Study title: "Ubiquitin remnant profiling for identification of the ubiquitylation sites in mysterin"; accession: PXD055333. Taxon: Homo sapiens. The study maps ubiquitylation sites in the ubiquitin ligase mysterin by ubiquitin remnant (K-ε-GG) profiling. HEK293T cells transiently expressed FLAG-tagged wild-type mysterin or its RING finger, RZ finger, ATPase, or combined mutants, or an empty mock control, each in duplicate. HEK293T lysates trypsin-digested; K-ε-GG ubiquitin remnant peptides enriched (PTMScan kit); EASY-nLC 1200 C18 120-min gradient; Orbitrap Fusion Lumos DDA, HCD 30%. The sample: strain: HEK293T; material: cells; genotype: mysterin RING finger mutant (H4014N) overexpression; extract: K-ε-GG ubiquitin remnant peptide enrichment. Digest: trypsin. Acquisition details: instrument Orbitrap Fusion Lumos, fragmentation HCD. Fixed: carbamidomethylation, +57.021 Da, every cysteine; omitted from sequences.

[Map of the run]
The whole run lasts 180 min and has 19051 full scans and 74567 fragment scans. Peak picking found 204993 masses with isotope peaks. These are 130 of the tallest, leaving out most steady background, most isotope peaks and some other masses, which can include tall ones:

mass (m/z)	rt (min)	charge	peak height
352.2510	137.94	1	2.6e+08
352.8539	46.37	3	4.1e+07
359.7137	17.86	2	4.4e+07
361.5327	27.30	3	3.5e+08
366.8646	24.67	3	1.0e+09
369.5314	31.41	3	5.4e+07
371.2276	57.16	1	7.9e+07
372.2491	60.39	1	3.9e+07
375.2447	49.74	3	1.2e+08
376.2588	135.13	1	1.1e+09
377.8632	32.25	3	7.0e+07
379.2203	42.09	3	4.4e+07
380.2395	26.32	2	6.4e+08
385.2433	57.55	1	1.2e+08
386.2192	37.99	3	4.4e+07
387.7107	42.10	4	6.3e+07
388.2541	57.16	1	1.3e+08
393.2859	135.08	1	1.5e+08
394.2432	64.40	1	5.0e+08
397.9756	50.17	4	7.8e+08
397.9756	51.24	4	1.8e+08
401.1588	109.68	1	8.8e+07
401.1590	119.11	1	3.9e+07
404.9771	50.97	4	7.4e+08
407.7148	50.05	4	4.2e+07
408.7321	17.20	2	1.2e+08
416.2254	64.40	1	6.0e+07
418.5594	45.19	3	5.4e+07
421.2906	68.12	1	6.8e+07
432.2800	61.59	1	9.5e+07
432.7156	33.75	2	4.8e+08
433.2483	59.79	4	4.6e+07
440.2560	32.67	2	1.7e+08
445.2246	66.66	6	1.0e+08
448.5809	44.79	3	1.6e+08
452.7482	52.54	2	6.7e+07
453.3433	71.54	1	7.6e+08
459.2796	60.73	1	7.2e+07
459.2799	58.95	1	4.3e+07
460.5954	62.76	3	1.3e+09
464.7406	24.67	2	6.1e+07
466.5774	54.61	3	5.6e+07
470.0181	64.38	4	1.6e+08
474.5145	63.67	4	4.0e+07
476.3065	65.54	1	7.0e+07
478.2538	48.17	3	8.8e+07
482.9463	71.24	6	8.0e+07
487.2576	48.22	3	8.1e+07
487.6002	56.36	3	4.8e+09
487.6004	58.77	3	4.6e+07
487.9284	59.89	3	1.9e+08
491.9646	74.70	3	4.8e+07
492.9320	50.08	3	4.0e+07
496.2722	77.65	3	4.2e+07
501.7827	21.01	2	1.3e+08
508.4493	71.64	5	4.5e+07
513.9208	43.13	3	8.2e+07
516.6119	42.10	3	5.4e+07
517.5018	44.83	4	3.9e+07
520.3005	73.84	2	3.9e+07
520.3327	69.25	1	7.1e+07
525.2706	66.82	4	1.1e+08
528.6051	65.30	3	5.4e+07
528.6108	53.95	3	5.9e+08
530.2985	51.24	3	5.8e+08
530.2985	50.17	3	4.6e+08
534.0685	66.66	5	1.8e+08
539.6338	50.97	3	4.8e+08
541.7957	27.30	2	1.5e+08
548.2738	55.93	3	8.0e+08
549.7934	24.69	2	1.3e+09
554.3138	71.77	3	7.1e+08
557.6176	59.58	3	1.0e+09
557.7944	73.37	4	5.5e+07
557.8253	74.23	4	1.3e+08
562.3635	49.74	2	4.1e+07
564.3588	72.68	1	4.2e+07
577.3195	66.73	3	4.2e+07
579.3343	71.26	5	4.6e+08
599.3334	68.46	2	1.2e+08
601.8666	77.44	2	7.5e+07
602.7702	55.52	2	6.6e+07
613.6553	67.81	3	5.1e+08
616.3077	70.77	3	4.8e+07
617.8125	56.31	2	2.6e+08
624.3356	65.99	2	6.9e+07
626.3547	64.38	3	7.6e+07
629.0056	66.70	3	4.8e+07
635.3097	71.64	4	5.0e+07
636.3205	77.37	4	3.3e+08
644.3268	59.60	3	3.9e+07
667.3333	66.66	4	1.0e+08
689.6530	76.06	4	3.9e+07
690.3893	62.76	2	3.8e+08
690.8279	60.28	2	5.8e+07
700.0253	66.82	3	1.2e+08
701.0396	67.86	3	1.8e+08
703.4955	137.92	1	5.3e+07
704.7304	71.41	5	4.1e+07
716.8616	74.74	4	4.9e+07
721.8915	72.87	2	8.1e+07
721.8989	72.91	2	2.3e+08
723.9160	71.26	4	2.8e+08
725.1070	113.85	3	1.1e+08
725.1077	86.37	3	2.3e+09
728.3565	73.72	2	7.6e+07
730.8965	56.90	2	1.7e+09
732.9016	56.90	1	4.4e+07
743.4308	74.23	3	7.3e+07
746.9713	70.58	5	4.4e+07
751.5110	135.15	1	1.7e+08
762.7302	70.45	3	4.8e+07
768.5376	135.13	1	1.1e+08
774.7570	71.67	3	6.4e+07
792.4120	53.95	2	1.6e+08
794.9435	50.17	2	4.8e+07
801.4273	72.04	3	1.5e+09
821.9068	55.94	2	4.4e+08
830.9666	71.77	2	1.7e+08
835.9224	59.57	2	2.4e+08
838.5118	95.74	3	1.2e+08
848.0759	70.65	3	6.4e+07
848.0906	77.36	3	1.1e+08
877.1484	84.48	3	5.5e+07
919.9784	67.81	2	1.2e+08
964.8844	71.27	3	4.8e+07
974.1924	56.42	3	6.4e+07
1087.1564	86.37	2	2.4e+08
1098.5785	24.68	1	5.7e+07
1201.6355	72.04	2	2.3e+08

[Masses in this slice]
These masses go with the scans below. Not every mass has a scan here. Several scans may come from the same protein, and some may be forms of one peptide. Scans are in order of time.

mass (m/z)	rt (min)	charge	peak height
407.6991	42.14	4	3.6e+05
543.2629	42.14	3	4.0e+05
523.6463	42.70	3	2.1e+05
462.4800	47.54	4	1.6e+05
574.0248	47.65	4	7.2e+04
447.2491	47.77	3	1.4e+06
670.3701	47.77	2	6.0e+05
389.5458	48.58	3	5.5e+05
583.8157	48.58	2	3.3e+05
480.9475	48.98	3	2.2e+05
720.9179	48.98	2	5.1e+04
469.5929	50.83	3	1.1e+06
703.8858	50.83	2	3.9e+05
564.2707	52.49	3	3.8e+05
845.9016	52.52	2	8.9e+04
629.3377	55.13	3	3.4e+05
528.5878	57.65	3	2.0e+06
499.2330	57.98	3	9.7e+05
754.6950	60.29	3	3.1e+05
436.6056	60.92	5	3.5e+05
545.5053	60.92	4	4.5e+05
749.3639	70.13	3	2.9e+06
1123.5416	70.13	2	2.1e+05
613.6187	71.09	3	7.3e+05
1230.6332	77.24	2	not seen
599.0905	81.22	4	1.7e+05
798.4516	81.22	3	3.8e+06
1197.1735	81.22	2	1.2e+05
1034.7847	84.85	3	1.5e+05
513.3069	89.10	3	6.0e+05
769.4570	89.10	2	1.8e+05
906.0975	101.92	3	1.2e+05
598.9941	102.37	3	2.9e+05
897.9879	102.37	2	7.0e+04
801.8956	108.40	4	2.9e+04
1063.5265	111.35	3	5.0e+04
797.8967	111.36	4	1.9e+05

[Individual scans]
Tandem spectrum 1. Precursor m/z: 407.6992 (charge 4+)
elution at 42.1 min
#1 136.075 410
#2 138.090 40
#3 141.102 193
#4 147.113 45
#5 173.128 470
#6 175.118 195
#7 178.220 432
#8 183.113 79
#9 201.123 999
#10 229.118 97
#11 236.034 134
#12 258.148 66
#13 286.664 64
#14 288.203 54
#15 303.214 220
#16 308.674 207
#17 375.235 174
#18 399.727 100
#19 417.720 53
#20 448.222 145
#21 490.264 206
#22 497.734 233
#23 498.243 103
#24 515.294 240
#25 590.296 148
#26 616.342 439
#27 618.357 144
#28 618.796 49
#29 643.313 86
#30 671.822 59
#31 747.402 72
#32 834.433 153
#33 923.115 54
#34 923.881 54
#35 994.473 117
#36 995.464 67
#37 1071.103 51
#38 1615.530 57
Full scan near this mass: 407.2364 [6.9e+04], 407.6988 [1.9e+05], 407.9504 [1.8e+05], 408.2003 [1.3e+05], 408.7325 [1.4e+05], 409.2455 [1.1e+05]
Interpretation: DLYK[+114.0429]CSEKDSIR
Est. probability: 99%
Source protein: Protein unc-45 homolog A (UNC45A, Q9H3U1)
Labelled peaks:
  201.123 a2
  136.075 Y immonium
  497.734 y8²⁺
  490.264 y4
  175.118 y1
  375.235 y3
  834.433 y7
  618.357 y5
  994.473 y8
  229.118 b2
  747.402 y6
  288.203 y2
  417.720 y7²⁺
  618.796 y9²⁺

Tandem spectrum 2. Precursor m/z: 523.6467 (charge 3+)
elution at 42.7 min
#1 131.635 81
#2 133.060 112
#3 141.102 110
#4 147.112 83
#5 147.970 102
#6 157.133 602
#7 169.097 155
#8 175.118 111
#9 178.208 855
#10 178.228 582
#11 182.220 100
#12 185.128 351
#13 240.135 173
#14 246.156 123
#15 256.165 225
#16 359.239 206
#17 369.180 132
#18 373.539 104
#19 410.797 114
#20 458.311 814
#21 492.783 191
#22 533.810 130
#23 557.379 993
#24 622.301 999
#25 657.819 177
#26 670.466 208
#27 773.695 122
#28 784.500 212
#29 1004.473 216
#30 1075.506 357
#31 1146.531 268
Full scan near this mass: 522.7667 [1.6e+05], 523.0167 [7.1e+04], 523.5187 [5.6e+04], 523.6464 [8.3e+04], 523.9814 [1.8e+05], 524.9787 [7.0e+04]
Interpretation: KQK[+114.0429]ASQNLVVLAR
Est. probability: 65%
Other possibilities: K[+114.0429]QKASQNLVVLAR (30%)
Too few site-determining ions to place the modification firmly.
Source protein: Protein unc-45 homolog A (UNC45A, Q9H3U1)
Labelled peaks for the leading candidate:
  557.379 y5
  458.311 y4
  784.500 y7
  670.466 y6
  359.239 y3
  240.135 b2-NH3
  246.156 y2
  175.118 y1

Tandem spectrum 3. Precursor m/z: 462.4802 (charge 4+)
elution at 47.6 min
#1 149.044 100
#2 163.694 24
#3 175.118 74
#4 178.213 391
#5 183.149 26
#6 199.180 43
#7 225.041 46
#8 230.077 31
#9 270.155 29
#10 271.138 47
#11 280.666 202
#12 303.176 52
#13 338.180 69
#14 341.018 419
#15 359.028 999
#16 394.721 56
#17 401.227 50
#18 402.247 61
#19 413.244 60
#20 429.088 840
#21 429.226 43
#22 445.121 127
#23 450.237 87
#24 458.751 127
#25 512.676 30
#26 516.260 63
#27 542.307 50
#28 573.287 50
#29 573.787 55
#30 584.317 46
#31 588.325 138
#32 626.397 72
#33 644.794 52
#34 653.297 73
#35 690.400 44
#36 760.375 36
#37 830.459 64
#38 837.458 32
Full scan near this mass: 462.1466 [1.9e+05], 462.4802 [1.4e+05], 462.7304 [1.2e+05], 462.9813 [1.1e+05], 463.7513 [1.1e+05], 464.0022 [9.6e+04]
Interpretation: K[+114.0429]WLCNDQIDAGTRR
Est. probability: 99%
Source protein: Protein unc-45 homolog A (UNC45A, Q9H3U1)
Labelled peaks:
  280.666 y5²⁺
  458.751 y8²⁺
  450.237 y8-NH3²⁺
  175.118 y1
  653.297 y11²⁺
  338.180 y6²⁺
  516.260 y9²⁺
  394.721 y7²⁺
  573.787 y10²⁺ isotope
  644.794 y11-NH3²⁺
  573.287 y10²⁺
  401.227 a2
  542.307 b3
  429.226 b2

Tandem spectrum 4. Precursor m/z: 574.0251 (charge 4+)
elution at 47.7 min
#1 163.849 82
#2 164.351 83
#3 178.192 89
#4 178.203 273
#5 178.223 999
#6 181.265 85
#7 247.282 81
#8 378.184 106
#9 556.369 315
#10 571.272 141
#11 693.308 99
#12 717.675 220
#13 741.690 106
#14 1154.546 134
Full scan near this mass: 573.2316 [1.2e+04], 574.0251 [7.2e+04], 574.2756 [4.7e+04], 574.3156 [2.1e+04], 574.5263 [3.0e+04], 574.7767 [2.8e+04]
Interpretation: AACHLK[+114.0429]LEDYDKAETEASK
Est. probability: 60%
Source protein: Protein unc-45 homolog A (UNC45A, Q9H3U1), if the peptide is right
Labelled peaks:
  717.675 y17³⁺
  571.272 y10²⁺
  693.308 y12²⁺

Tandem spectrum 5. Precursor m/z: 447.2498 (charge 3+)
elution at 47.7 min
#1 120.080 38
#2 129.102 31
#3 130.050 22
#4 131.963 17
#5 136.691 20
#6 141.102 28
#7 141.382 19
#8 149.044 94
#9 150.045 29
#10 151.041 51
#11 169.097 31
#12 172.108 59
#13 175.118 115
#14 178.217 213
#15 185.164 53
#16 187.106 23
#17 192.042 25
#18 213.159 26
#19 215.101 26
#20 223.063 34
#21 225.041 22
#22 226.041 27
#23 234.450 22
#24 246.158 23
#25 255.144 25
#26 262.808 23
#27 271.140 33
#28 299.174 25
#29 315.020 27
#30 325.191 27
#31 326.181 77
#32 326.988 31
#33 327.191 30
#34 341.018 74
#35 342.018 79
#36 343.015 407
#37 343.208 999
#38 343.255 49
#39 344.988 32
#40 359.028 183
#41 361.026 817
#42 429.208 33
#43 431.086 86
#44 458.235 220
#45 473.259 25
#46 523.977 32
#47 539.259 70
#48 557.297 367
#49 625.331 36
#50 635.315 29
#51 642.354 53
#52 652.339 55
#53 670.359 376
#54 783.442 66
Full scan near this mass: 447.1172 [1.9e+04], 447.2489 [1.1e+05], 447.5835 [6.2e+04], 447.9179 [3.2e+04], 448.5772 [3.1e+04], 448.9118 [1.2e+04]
Interpretation: GK[+114.0429]EGAIIVDPAR
Est. probability: 99%
Source protein: Protein unc-45 homolog A (UNC45A, Q9H3U1)
Labelled peaks:
  343.208 y3
  670.359 b6
  557.297 y5
  458.235 y4
  175.118 y1
  326.181 y3-NH3
  539.259 b5-H2O
  783.442 b7
  172.108 y3²⁺
  652.339 b6-H2O
  185.164 int IV-CO
  642.354 a6
  429.208 b3
  169.097 int PA
  327.191 y6-NH3²⁺
  141.102 int PA-CO
  213.159 int IV
  215.101 int VD
  187.106 int VD-CO
  246.158 y2

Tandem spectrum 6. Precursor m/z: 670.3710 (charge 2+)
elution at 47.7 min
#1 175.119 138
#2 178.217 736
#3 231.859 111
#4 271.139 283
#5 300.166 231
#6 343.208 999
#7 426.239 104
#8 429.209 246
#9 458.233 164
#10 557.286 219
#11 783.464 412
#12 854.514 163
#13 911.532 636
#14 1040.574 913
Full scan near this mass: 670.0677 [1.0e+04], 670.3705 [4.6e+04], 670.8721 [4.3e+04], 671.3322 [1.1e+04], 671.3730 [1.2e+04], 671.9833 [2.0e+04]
Same neutral mass as scan 5, in a different charge state and at about the same time. Recurring here: that scan's b3, y1, y3 and y4.
Interpretation: GK[+114.0429]EGAIIVDPAR
Est. probability: 99%
Source protein: Protein unc-45 homolog A (UNC45A, Q9H3U1)
Labelled peaks:
  343.208 y3
  1040.574 y10
  911.532 y9
  783.464 y7
  429.209 b3
  300.166 b2
  458.233 y4
  854.514 y8
  175.119 y1

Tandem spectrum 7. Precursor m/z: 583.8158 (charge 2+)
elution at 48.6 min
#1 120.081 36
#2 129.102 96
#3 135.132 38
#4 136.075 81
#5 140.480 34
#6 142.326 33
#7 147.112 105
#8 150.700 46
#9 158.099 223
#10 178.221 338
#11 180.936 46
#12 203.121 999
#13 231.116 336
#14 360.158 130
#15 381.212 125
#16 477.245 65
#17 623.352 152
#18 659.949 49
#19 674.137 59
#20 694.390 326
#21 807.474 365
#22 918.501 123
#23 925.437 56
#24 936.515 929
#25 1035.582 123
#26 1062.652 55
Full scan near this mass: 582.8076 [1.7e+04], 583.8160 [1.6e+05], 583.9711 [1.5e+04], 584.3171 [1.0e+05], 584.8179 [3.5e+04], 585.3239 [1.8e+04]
Interpretation: MVELAK[+114.0429]YAK
Est. probability: 99%
Source protein: Protein unc-45 homolog A (UNC45A, Q9H3U1)
Labelled peaks:
  203.121 a2
  936.515 y7
  807.474 y6
  231.116 b2
  694.390 y5
  623.352 y4
  360.158 b3
  381.212 y3
  1035.582 y8
  918.501 y7-H2O
  147.112 y1
  129.102 y1-H2O
  136.075 Y immonium
  477.245 int AK[+114.0429]Y

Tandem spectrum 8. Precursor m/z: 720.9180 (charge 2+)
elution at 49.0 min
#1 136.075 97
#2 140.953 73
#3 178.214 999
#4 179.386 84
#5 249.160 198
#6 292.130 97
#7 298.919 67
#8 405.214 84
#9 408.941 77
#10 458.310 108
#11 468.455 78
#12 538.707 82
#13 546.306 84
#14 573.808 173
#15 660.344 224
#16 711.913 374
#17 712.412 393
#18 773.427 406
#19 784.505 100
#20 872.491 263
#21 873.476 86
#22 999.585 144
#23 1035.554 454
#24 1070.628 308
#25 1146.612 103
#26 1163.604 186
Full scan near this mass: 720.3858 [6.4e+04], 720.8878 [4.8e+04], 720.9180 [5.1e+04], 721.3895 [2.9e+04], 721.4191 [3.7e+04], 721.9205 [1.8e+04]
Interpretation: QK[+114.0429]ASQNLVVLAR
Est. probability: 90%
Source protein: Protein unc-45 homolog A (UNC45A, Q9H3U1)
Labelled peaks:
  712.412 parent-NH3²⁺
  711.913 parent-H2O²⁺
  1070.628 y10
  999.585 y9
  458.310 y4
  784.505 y7

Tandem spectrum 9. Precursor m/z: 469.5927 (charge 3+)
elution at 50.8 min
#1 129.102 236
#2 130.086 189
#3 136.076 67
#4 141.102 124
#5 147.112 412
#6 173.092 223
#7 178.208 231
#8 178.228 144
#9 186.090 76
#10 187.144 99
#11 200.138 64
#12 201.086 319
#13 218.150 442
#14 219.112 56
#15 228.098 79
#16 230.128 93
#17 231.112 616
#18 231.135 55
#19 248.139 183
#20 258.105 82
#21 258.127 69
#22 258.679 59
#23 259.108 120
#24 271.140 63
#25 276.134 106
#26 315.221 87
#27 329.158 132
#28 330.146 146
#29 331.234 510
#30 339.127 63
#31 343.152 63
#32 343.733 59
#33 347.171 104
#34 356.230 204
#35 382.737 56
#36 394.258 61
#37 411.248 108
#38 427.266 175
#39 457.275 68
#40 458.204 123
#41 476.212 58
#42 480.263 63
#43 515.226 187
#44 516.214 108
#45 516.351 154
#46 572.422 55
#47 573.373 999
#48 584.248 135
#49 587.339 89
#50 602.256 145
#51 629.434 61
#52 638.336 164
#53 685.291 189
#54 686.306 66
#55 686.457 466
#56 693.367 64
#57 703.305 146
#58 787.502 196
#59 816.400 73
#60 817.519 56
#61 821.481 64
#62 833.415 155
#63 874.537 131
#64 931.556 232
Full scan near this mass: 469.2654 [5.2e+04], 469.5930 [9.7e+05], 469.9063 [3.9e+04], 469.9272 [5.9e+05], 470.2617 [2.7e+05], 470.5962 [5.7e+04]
Interpretation: QFAEGSTLK[+114.0429]LAK
Est. probability: 99%
Source protein: Protein unc-45 homolog A (UNC45A, Q9H3U1)
Labelled peaks:
  573.373 y4
  331.234 y3
  686.457 y5
  218.150 y2
  147.112 y1
  201.086 int AE
  129.102 y1-H2O
  931.556 y8
  173.092 int AE-CO
  356.230 int LK[+114.0429]
  787.502 y6
  130.086 y1-NH3
  515.226 b5-H2O
  248.139 a2
  427.266 int K[+114.0429]LA
  703.305 b7-H2O
  330.146 b3-NH3
  602.256 b6-H2O
  329.158 b3-H2O
  874.537 y7
  458.204 b4-H2O
  259.108 b2-NH3
  516.214 b5-NH3
  276.134 b2
  347.171 b3
  258.127 b2-H2O
  457.275 y8-H2O²⁺
  200.138 y2-H2O
  394.258 y6²⁺
  343.733 y5²⁺
  476.212 b4
  219.112 int FA

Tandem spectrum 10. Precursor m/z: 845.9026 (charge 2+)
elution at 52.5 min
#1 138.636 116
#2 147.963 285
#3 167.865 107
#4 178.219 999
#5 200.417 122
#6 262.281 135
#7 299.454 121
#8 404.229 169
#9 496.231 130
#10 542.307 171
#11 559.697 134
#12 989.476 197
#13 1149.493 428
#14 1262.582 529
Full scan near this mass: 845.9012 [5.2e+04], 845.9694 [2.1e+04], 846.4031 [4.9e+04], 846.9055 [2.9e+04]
Interpretation: K[+114.0429]WLCNDQIDAGTR
Est. probability: 90%
Source protein: Protein unc-45 homolog A (UNC45A, Q9H3U1)
Labelled peaks:
  1262.582 y11
  1149.493 y10
  989.476 y9
  542.307 b3
  404.229 y4

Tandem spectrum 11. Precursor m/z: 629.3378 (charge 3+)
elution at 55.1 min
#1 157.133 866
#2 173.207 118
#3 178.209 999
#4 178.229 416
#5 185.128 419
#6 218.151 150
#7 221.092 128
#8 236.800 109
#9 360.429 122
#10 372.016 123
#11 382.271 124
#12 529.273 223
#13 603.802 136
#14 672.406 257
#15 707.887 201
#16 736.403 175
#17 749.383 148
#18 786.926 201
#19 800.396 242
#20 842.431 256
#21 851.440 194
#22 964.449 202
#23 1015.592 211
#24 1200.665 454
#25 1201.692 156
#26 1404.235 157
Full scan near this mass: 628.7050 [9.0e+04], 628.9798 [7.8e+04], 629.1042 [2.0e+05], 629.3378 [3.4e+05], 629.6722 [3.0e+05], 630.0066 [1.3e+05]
Interpretation: ALEGTDVGQTK[+114.0429]AAQALAK
Est. probability: 90%
Source protein: Protein unc-45 homolog A (UNC45A, Q9H3U1)
Labelled peaks:
  157.133 a2
  1200.665 y11
  185.128 b2
  672.406 y7
  842.431 y16-H2O²⁺
  529.273 int GQTK[+114.0429]
  1015.592 y9
  786.926 y15²⁺
  707.887 y13²⁺
  851.440 y16²⁺
  218.151 y2

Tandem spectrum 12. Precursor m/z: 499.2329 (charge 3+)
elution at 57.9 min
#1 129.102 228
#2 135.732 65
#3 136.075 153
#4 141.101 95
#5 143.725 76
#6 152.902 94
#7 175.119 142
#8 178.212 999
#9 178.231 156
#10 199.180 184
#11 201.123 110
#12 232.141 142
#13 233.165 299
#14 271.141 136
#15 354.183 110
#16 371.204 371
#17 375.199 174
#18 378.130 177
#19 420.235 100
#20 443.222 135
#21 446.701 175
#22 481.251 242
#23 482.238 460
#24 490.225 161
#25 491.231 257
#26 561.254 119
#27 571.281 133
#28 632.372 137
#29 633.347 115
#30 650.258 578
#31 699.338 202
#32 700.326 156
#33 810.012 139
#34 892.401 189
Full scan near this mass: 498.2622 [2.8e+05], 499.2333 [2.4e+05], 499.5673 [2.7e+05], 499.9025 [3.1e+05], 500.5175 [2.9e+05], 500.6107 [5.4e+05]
Interpretation: LFDDLK[+114.0429]CDAER
Est. probability: 99%
Source protein: Protein unc-45 homolog A (UNC45A, Q9H3U1)
Labelled peaks:
  650.258 y5
  233.165 a2
  892.401 y6
  378.130 int FDD
  446.701 y6²⁺
  375.199 y3
  490.225 y4
  175.119 y1
  561.254 b8²⁺

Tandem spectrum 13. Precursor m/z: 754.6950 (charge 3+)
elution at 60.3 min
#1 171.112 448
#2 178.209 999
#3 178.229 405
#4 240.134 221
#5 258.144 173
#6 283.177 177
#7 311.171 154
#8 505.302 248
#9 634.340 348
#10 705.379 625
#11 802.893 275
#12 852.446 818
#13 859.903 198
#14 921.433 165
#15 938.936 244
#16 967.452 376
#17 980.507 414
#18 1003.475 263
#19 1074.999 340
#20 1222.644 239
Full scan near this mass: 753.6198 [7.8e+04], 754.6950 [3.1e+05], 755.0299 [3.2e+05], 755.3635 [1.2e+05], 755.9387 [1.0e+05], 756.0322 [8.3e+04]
Interpretation: LGSAGGTDFSM[+15.9949]K[+114.0429]QFAEGSTLK
Est. probability: 99%
Source protein: Protein unc-45 homolog A (UNC45A, Q9H3U1)
Labelled peaks:
  852.446 y8
  705.379 y7
  171.112 b2
  980.507 y9
  967.452 y17²⁺
  634.340 y6
  1074.999 y20²⁺
  505.302 y5
  938.936 y16²⁺
  1222.644 y10
  240.134 b3-H2O
  859.903 y14²⁺
  258.144 b3
  311.171 b4-H2O

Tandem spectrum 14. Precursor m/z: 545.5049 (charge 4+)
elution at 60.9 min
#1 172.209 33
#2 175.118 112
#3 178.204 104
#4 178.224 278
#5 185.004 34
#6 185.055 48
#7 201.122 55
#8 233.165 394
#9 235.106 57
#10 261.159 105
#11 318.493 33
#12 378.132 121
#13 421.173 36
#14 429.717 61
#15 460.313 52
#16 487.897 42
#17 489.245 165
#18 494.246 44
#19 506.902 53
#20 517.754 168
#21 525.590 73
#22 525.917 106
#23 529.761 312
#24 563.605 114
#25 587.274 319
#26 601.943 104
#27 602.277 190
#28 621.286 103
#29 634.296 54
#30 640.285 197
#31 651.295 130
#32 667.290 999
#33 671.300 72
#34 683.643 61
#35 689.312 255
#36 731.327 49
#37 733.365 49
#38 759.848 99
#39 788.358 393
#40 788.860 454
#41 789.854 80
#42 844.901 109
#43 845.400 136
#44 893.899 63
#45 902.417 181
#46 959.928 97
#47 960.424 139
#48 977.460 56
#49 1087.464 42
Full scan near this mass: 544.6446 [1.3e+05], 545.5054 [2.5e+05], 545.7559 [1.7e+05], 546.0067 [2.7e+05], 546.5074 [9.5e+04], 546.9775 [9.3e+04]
Interpretation: LFDDLK[+114.0429]CDAERENFHR
Est. probability: 99%
Source protein: Protein unc-45 homolog A (UNC45A, Q9H3U1)
Labelled peaks:
  667.290 y10²⁺
  788.860 y11²⁺ isotope
  233.165 a2
  788.358 y11²⁺
  587.274 y9²⁺
  529.761 y8²⁺
  689.312 y15³⁺
  640.285 y14³⁺
  602.277 y13³⁺ isotope
  902.417 y13²⁺
  960.424 y14²⁺ isotope
  845.400 y12²⁺ isotope
  378.132 int FDD
  563.605 y12³⁺
  175.118 y1
  844.901 y12²⁺
  525.917 y11³⁺
  261.159 b2
  601.943 y13³⁺
  959.928 y14²⁺
  893.899 y13-NH3²⁺
  429.717 y6²⁺
  494.246 y7²⁺

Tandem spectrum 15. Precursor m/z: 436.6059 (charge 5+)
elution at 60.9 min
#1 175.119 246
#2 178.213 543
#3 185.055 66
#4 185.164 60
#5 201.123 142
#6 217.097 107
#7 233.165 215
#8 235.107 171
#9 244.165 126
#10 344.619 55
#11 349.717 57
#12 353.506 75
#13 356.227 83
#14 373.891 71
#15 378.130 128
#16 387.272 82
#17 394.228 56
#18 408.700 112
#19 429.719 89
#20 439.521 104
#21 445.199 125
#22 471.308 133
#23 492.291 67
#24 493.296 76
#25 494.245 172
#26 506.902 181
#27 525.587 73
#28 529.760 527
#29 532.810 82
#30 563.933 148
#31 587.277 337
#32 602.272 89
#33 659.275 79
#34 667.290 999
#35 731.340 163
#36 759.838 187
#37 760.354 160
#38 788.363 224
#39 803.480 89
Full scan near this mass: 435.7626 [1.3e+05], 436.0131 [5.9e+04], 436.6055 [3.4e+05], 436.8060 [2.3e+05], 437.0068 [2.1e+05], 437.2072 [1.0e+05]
The same neutral mass as scan 14, in a different charge state and at about the same time. Shared peaks include that scan's y1, y6²⁺, y7²⁺, y8²⁺, y9²⁺, y10²⁺ and y11²⁺.
Interpretation: LFDDLK[+114.0429]CDAERENFHR
Est. probability: 90%
Source protein: Protein unc-45 homolog A (UNC45A, Q9H3U1)
Labelled peaks:
  667.290 y10²⁺
  529.760 y8²⁺
  587.277 y9²⁺
  175.119 y1
  788.363 y11²⁺
  233.165 a2
  494.245 y7²⁺
  378.130 int FDD
  445.199 y10³⁺
  429.719 y6²⁺
  356.227 int LK[+114.0429]
  353.506 y8³⁺

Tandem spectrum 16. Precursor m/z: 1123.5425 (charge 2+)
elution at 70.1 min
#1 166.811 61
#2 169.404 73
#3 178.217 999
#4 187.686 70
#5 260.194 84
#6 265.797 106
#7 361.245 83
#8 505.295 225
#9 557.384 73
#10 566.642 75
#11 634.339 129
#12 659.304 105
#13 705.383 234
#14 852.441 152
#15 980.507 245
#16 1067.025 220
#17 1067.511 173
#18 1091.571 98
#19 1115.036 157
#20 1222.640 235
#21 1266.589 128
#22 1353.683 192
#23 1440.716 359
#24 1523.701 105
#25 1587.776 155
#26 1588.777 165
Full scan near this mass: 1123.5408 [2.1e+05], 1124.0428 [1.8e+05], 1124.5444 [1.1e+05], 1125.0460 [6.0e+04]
Relative to scan 13, the neutral mass is about 15.99 Da lighter. The peaks in common include that scan's y5, y6, y7, y8, y9 and y10.
Interpretation: LGSAGGTDFSMK[+114.0429]QFAEGSTLK
Est. probability: 99%
Source protein: Protein unc-45 homolog A (UNC45A, Q9H3U1)
Labelled peaks:
  1440.716 y12
  980.507 y9
  1222.640 y10
  705.383 y7
  505.295 y5
  1353.683 y11
  1588.777 y13 isotope
  1115.036 parent-NH3²⁺
  1587.776 y13
  852.441 y8
  634.339 y6
  1266.589 b12
  659.304 b8
  1523.701 b14-H2O
  260.194 y2
  361.245 y3

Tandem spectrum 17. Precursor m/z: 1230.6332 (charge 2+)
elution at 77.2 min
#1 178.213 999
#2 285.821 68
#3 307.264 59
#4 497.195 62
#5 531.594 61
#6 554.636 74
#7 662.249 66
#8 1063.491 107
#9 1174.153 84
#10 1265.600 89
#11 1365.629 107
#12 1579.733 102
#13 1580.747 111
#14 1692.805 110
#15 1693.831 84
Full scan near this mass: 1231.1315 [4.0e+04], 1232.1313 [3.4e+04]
Interpretation: AAQALAK[+114.0429]LTITSNPEMTFPGER
Est. probability: 60%
Source protein: Protein unc-45 homolog A (UNC45A, Q9H3U1), if the peptide is right
Labelled peaks:
  1580.747 y14 isotope
  1692.805 y15
  1365.629 y12
  1063.491 y9
  1579.733 y14

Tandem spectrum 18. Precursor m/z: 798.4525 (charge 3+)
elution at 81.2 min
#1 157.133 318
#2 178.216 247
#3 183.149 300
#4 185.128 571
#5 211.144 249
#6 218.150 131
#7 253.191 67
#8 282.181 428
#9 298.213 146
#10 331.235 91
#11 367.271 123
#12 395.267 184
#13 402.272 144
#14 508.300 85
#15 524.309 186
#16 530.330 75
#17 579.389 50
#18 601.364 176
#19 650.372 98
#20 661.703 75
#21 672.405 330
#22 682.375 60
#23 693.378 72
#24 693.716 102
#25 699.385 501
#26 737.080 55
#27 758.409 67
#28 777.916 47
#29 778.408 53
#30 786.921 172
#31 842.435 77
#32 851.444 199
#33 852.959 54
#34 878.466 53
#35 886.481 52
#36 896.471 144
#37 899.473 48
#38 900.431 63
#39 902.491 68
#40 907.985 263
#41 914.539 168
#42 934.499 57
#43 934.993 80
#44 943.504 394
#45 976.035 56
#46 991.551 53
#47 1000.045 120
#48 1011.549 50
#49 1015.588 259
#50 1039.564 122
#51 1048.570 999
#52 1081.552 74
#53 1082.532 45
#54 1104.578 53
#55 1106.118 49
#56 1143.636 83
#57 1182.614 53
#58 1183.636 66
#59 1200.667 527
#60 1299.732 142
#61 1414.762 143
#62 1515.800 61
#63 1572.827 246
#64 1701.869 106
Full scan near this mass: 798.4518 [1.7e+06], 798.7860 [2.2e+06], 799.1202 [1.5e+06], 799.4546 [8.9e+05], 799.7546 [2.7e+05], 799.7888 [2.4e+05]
Against scan 11, this peptide measures about 507.34 Da heavier. Recurring here: scan 11's b2, y2, y7, y9, y11, y15²⁺ and y16²⁺.
Interpretation: ALIPLALEGTDVGQTK[+114.0429]AAQALAK
Est. probability: 99%
Source protein: Protein unc-45 homolog A (UNC45A, Q9H3U1)
Labelled peaks:
  1048.570 y20²⁺
  185.128 b2
  1200.667 y11
  699.385 y20³⁺
  282.181 int PLA
  943.504 y18²⁺
  672.405 y7
  157.133 a2
  183.149 int IP-CO
  907.985 y17²⁺
  1015.588 y9
  211.144 int IP
  1572.827 y15
  851.444 y16²⁺
  524.309 int PLALE
  395.267 b4
  601.364 y6
  786.921 y15²⁺
  914.539 y8
  298.213 b3
  402.272 y4
  1414.762 y13
  1299.732 y12
  218.150 y2
  367.271 a4
  1039.564 y20-H2O²⁺
  1000.045 y19²⁺
  1701.869 y16
  650.372 y12²⁺
  331.235 y3
  508.300 y9²⁺
  1143.636 y10
  934.993 y18-NH3²⁺
  842.435 y16-H2O²⁺
  530.330 y5
  758.409 y14²⁺
  1183.636 y11-NH3
  1515.800 y14
  934.499 y18-H2O²⁺
  737.080 y21³⁺
  852.959 b16-NH3²⁺
  778.408 y15-NH3²⁺
  579.389 b6
  899.473 y17-NH3²⁺
  777.916 y15-H2O²⁺

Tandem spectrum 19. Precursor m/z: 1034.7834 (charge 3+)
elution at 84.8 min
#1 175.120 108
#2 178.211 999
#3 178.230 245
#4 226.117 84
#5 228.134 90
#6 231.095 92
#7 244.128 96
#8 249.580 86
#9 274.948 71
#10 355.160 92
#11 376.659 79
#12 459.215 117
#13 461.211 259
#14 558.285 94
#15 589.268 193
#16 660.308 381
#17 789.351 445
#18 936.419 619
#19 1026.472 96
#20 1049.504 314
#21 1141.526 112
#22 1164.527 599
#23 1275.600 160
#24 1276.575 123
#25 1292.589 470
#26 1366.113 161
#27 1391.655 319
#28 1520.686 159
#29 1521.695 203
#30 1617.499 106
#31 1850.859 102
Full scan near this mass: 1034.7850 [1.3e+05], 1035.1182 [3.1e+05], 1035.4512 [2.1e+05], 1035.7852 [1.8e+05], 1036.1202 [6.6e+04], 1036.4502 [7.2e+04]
Interpretation: AATECMCNLAMSK[+114.0429]EVQDLFEAQGNDR
Est. probability: 99%
Source protein: Protein unc-45 homolog A (UNC45A, Q9H3U1)
Labelled peaks:
  936.419 y8
  1164.527 y10
  1292.589 y11
  789.351 y7
  660.308 y6
  1391.655 y12
  1049.504 y9
  461.211 y4
  589.268 y5
  1276.575 y21-H2O²⁺
  175.120 y1
  1026.472 y17²⁺
  244.128 b3
  558.285 int SK[+114.0429]EV
  355.160 b4-H2O
  228.134 int NL
  226.117 b3-H2O

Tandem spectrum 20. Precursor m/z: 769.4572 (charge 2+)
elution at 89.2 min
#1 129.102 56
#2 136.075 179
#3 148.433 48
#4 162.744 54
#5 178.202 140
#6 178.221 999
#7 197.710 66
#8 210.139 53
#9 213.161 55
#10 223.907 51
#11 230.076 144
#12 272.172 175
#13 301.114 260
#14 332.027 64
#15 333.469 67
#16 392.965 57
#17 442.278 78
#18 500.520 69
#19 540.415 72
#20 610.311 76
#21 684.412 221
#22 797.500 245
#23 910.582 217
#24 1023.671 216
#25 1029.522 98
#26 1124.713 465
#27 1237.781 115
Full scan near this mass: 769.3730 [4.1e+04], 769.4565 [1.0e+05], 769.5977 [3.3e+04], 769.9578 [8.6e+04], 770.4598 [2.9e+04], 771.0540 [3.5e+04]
Interpretation: DNALTLLIK[+114.0429]AVPR
Est. probability: 99%
Source protein: Protein unc-45 homolog A (UNC45A, Q9H3U1)
Labelled peaks:
  1124.713 y9
  301.114 b3
  797.500 y6
  684.412 y5
  910.582 y7
  1023.671 y8
  272.172 y2
  230.076 b2
  1237.781 y10
  442.278 y4
  610.311 b6-H2O

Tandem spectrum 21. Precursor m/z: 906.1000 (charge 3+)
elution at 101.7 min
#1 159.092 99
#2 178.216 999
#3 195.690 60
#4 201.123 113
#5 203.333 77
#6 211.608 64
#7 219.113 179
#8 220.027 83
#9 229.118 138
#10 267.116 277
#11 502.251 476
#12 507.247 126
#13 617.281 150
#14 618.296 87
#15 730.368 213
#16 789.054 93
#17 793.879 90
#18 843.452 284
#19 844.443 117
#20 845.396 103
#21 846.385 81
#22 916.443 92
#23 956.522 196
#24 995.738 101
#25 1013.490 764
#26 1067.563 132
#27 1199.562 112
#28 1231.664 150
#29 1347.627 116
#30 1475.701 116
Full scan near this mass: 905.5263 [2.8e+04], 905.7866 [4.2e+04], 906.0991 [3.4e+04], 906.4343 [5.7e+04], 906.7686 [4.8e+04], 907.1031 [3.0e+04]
Interpretation: YMSSTDAK[+114.0429]VEQMFQILLDPEEK
Est. probability: 90%
Source protein: Protein unc-45 homolog A (UNC45A, Q9H3U1)
Labelled peaks:
  502.251 y4
  843.452 y7
  267.116 a2
  730.368 y6
  956.522 y8
  1231.664 y10
  617.281 y5
  1067.563 y9-NH3

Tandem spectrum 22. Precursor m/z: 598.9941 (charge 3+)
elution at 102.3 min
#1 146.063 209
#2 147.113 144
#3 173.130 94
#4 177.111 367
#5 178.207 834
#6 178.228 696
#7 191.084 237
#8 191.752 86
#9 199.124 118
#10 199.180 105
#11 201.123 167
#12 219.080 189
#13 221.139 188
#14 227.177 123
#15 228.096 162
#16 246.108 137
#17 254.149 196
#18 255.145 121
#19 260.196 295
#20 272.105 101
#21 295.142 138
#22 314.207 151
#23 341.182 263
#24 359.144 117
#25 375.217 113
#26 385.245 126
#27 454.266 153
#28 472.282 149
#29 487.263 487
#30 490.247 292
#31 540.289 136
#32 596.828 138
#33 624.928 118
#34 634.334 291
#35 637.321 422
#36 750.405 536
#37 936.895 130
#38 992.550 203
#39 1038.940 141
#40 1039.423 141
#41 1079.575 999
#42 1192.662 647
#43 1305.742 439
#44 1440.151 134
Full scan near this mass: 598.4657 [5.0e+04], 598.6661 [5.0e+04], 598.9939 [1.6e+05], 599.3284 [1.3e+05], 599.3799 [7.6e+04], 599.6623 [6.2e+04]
Interpretation: MSASILLSK[+114.0429]LFDDLK
Est. probability: 99%
Source protein: Protein unc-45 homolog A (UNC45A, Q9H3U1)
Labelled peaks:
  1079.575 y8
  1192.662 y9
  750.405 y6
  1305.742 b11
  637.321 y5
  260.196 y2
  490.247 y4
  191.084 a2
  992.550 y7
  219.080 b2
  201.123 int SI
  228.096 int SAS-H2O
  314.207 int SIL
  147.113 y1
  596.828 y9²⁺
  246.108 int SAS
  540.289 y8²⁺
  385.245 int ASIL
  227.177 int IL
  359.144 b4-H2O
  375.217 y3
  199.180 int IL-CO
  272.105 b3-H2O
  173.130 int SI-CO

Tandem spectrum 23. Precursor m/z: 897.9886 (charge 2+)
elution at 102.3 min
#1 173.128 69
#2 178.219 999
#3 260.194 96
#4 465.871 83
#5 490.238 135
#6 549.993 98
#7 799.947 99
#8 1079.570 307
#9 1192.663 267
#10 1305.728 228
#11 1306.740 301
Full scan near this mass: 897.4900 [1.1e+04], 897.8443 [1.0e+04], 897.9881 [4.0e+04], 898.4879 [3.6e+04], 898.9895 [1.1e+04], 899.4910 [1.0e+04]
Same neutral mass as scan 22, in a different charge state and at about the same time. The peaks in common include scan 22's b11, y2, y8 and y9.
Interpretation: MSASILLSK[+114.0429]LFDDLK
Est. probability: 90%
Source protein: Protein unc-45 homolog A (UNC45A, Q9H3U1)
Labelled peaks:
  1079.570 y8
  1306.740 b11 isotope
  1192.663 y9
  1305.728 b11
  490.238 b5
  260.194 y2

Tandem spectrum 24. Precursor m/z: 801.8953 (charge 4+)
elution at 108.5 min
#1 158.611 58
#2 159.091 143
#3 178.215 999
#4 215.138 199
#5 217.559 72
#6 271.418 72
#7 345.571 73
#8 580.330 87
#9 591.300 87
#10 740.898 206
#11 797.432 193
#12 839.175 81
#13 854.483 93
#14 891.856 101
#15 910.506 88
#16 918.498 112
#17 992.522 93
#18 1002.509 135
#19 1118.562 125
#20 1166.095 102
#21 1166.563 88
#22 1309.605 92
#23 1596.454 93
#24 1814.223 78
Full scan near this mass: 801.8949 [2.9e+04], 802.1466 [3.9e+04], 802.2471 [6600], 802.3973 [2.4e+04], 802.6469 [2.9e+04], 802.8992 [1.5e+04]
Interpretation: EIASTLM[+15.9949]ESEMMEILSVLAK[+114.0429]GDHSPVTR
Est. probability: 25%
Other possibilities: EIASTLMESEMM[+15.9949]EILSVLAK[+114.0429]GDHSPVTR (20%); EIASTLMESEM[+15.9949]MEILSVLAK[+114.0429]GDHSPVTR (15%)
Too few site-determining ions to place the modification firmly.
Source protein: Protein unc-45 homolog A (UNC45A, Q9H3U1), if the peptide is right
Labelled peaks for the leading candidate:
  740.898 y13²⁺
  215.138 a2
  797.432 y14²⁺
  918.498 y16²⁺
  591.300 y10²⁺

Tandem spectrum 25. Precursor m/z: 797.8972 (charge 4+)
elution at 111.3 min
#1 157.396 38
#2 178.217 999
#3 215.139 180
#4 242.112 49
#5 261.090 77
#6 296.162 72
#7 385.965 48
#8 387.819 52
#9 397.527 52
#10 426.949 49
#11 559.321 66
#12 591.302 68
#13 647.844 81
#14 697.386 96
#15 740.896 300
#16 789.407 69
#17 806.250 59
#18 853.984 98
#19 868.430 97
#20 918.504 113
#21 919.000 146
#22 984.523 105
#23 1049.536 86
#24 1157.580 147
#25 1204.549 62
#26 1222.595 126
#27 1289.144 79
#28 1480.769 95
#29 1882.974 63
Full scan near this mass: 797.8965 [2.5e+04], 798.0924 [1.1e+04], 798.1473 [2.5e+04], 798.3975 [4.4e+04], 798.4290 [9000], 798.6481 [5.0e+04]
Interpretation: EIASTLMESEMMEILSVLAK[+114.0429]GDHSPVTR
Est. probability: 90%
Source protein: Protein unc-45 homolog A (UNC45A, Q9H3U1)
Labelled peaks:
  740.896 y13²⁺
  215.139 a2
  1157.580 y20²⁺
  919.000 y16²⁺ isotope
  918.504 y16²⁺
  853.984 y15²⁺
  868.430 y8
  697.386 y12²⁺
  1480.769 y13
  1049.536 y18²⁺
  647.844 y11²⁺
  261.090 int ME
  296.162 b3-H2O
  591.302 y10²⁺
  559.321 y5

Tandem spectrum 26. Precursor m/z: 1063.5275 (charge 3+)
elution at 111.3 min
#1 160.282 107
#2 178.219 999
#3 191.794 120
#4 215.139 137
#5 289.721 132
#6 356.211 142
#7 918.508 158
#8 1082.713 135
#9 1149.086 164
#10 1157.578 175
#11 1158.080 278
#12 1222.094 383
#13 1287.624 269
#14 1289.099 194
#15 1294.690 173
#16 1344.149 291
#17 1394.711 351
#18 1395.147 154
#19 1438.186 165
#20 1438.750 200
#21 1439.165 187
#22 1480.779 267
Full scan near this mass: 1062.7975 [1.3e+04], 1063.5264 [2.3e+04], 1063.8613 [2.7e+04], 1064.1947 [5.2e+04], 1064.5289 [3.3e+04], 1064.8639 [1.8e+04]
The same neutral mass as scan 25, at another charge and at about the same time. The peaks in common include that scan's y13, y16²⁺ and y20²⁺.
Interpretation: EIASTLMESEMMEILSVLAK[+114.0429]GDHSPVTR
Est. probability: 90%
Source protein: Protein unc-45 homolog A (UNC45A, Q9H3U1)
Labelled peaks:
  1222.094 y21²⁺
  1394.711 y24²⁺
  1344.149 y23²⁺
  1158.080 y20²⁺ isotope
  1287.624 y22²⁺
  1480.779 y13
  1157.578 y20²⁺
  1294.690 y11
  1438.186 y25²⁺
  1149.086 y20-NH3²⁺
  918.508 y16²⁺
  215.139 a2

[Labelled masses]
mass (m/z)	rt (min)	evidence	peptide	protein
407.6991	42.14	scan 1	DLYK[+114.0429]CSEKDSIR	UNC45A
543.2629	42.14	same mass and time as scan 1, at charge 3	DLYK[+114.0429]CSEKDSIR	UNC45A
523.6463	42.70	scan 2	KQK[+114.0429]ASQNLVVLAR (site uncertain)	UNC45A
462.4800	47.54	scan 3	K[+114.0429]WLCNDQIDAGTRR	UNC45A
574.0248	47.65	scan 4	AACHLK[+114.0429]LEDYDKAETEASK (uncertain)	UNC45A, if the peptide is right
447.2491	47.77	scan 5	GK[+114.0429]EGAIIVDPAR	UNC45A
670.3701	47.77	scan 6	GK[+114.0429]EGAIIVDPAR	UNC45A
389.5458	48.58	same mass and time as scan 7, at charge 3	MVELAK[+114.0429]YAK	UNC45A
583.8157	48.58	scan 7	MVELAK[+114.0429]YAK	UNC45A
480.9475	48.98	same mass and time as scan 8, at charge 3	QK[+114.0429]ASQNLVVLAR	UNC45A
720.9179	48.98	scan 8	QK[+114.0429]ASQNLVVLAR	UNC45A
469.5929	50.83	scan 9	QFAEGSTLK[+114.0429]LAK	UNC45A
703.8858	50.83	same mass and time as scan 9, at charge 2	QFAEGSTLK[+114.0429]LAK	UNC45A
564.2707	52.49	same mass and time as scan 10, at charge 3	K[+114.0429]WLCNDQIDAGTR	UNC45A
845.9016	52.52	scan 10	K[+114.0429]WLCNDQIDAGTR	UNC45A
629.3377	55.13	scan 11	ALEGTDVGQTK[+114.0429]AAQALAK	UNC45A
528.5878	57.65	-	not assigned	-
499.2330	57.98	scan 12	LFDDLK[+114.0429]CDAER	UNC45A
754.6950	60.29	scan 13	LGSAGGTDFSM[+15.9949]K[+114.0429]QFAEGSTLK	UNC45A
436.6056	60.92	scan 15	LFDDLK[+114.0429]CDAERENFHR	UNC45A
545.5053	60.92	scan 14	LFDDLK[+114.0429]CDAERENFHR	UNC45A
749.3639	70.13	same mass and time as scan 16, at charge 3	LGSAGGTDFSMK[+114.0429]QFAEGSTLK	UNC45A
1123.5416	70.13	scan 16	LGSAGGTDFSMK[+114.0429]QFAEGSTLK	UNC45A
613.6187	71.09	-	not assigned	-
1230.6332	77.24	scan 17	AAQALAK[+114.0429]LTITSNPEMTFPGER (uncertain)	UNC45A, if the peptide is right
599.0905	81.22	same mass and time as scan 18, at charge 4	ALIPLALEGTDVGQTK[+114.0429]AAQALAK	UNC45A
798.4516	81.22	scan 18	ALIPLALEGTDVGQTK[+114.0429]AAQALAK	UNC45A
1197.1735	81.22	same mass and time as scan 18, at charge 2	ALIPLALEGTDVGQTK[+114.0429]AAQALAK	UNC45A
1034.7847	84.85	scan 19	AATECMCNLAMSK[+114.0429]EVQDLFEAQGNDR	UNC45A
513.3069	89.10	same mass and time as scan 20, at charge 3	DNALTLLIK[+114.0429]AVPR	UNC45A
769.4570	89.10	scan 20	DNALTLLIK[+114.0429]AVPR	UNC45A
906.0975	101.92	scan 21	YMSSTDAK[+114.0429]VEQMFQILLDPEEK	UNC45A
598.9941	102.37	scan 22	MSASILLSK[+114.0429]LFDDLK	UNC45A
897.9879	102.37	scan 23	MSASILLSK[+114.0429]LFDDLK	UNC45A
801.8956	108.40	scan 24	EIASTLM[+15.9949]ESEMMEILSVLAK[+114.0429]GDHSPVTR (only a guess)	UNC45A, if the peptide is right
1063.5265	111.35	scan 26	EIASTLMESEMMEILSVLAK[+114.0429]GDHSPVTR	UNC45A
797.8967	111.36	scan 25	EIASTLMESEMMEILSVLAK[+114.0429]GDHSPVTR	UNC45A

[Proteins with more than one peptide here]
- Scans 1, 2, 3, 5, 6, 7, 8, 9, 10, 11, 12, 13, 14, 15, 16, 18, 19, 20, 21, 22, 23, 25 and 26: 18 peptides of Protein unc-45 homolog A (UNC45A, Q9H3U1). These scans cover residues 145-166, 171-183, 278-289, 313-325, 369-393, 484-495, 505-528, 532-545, 609-617, 692-714, 794-819 and 895-922 of its 944 residues. Scans 4, 17 and 24 may belong here too.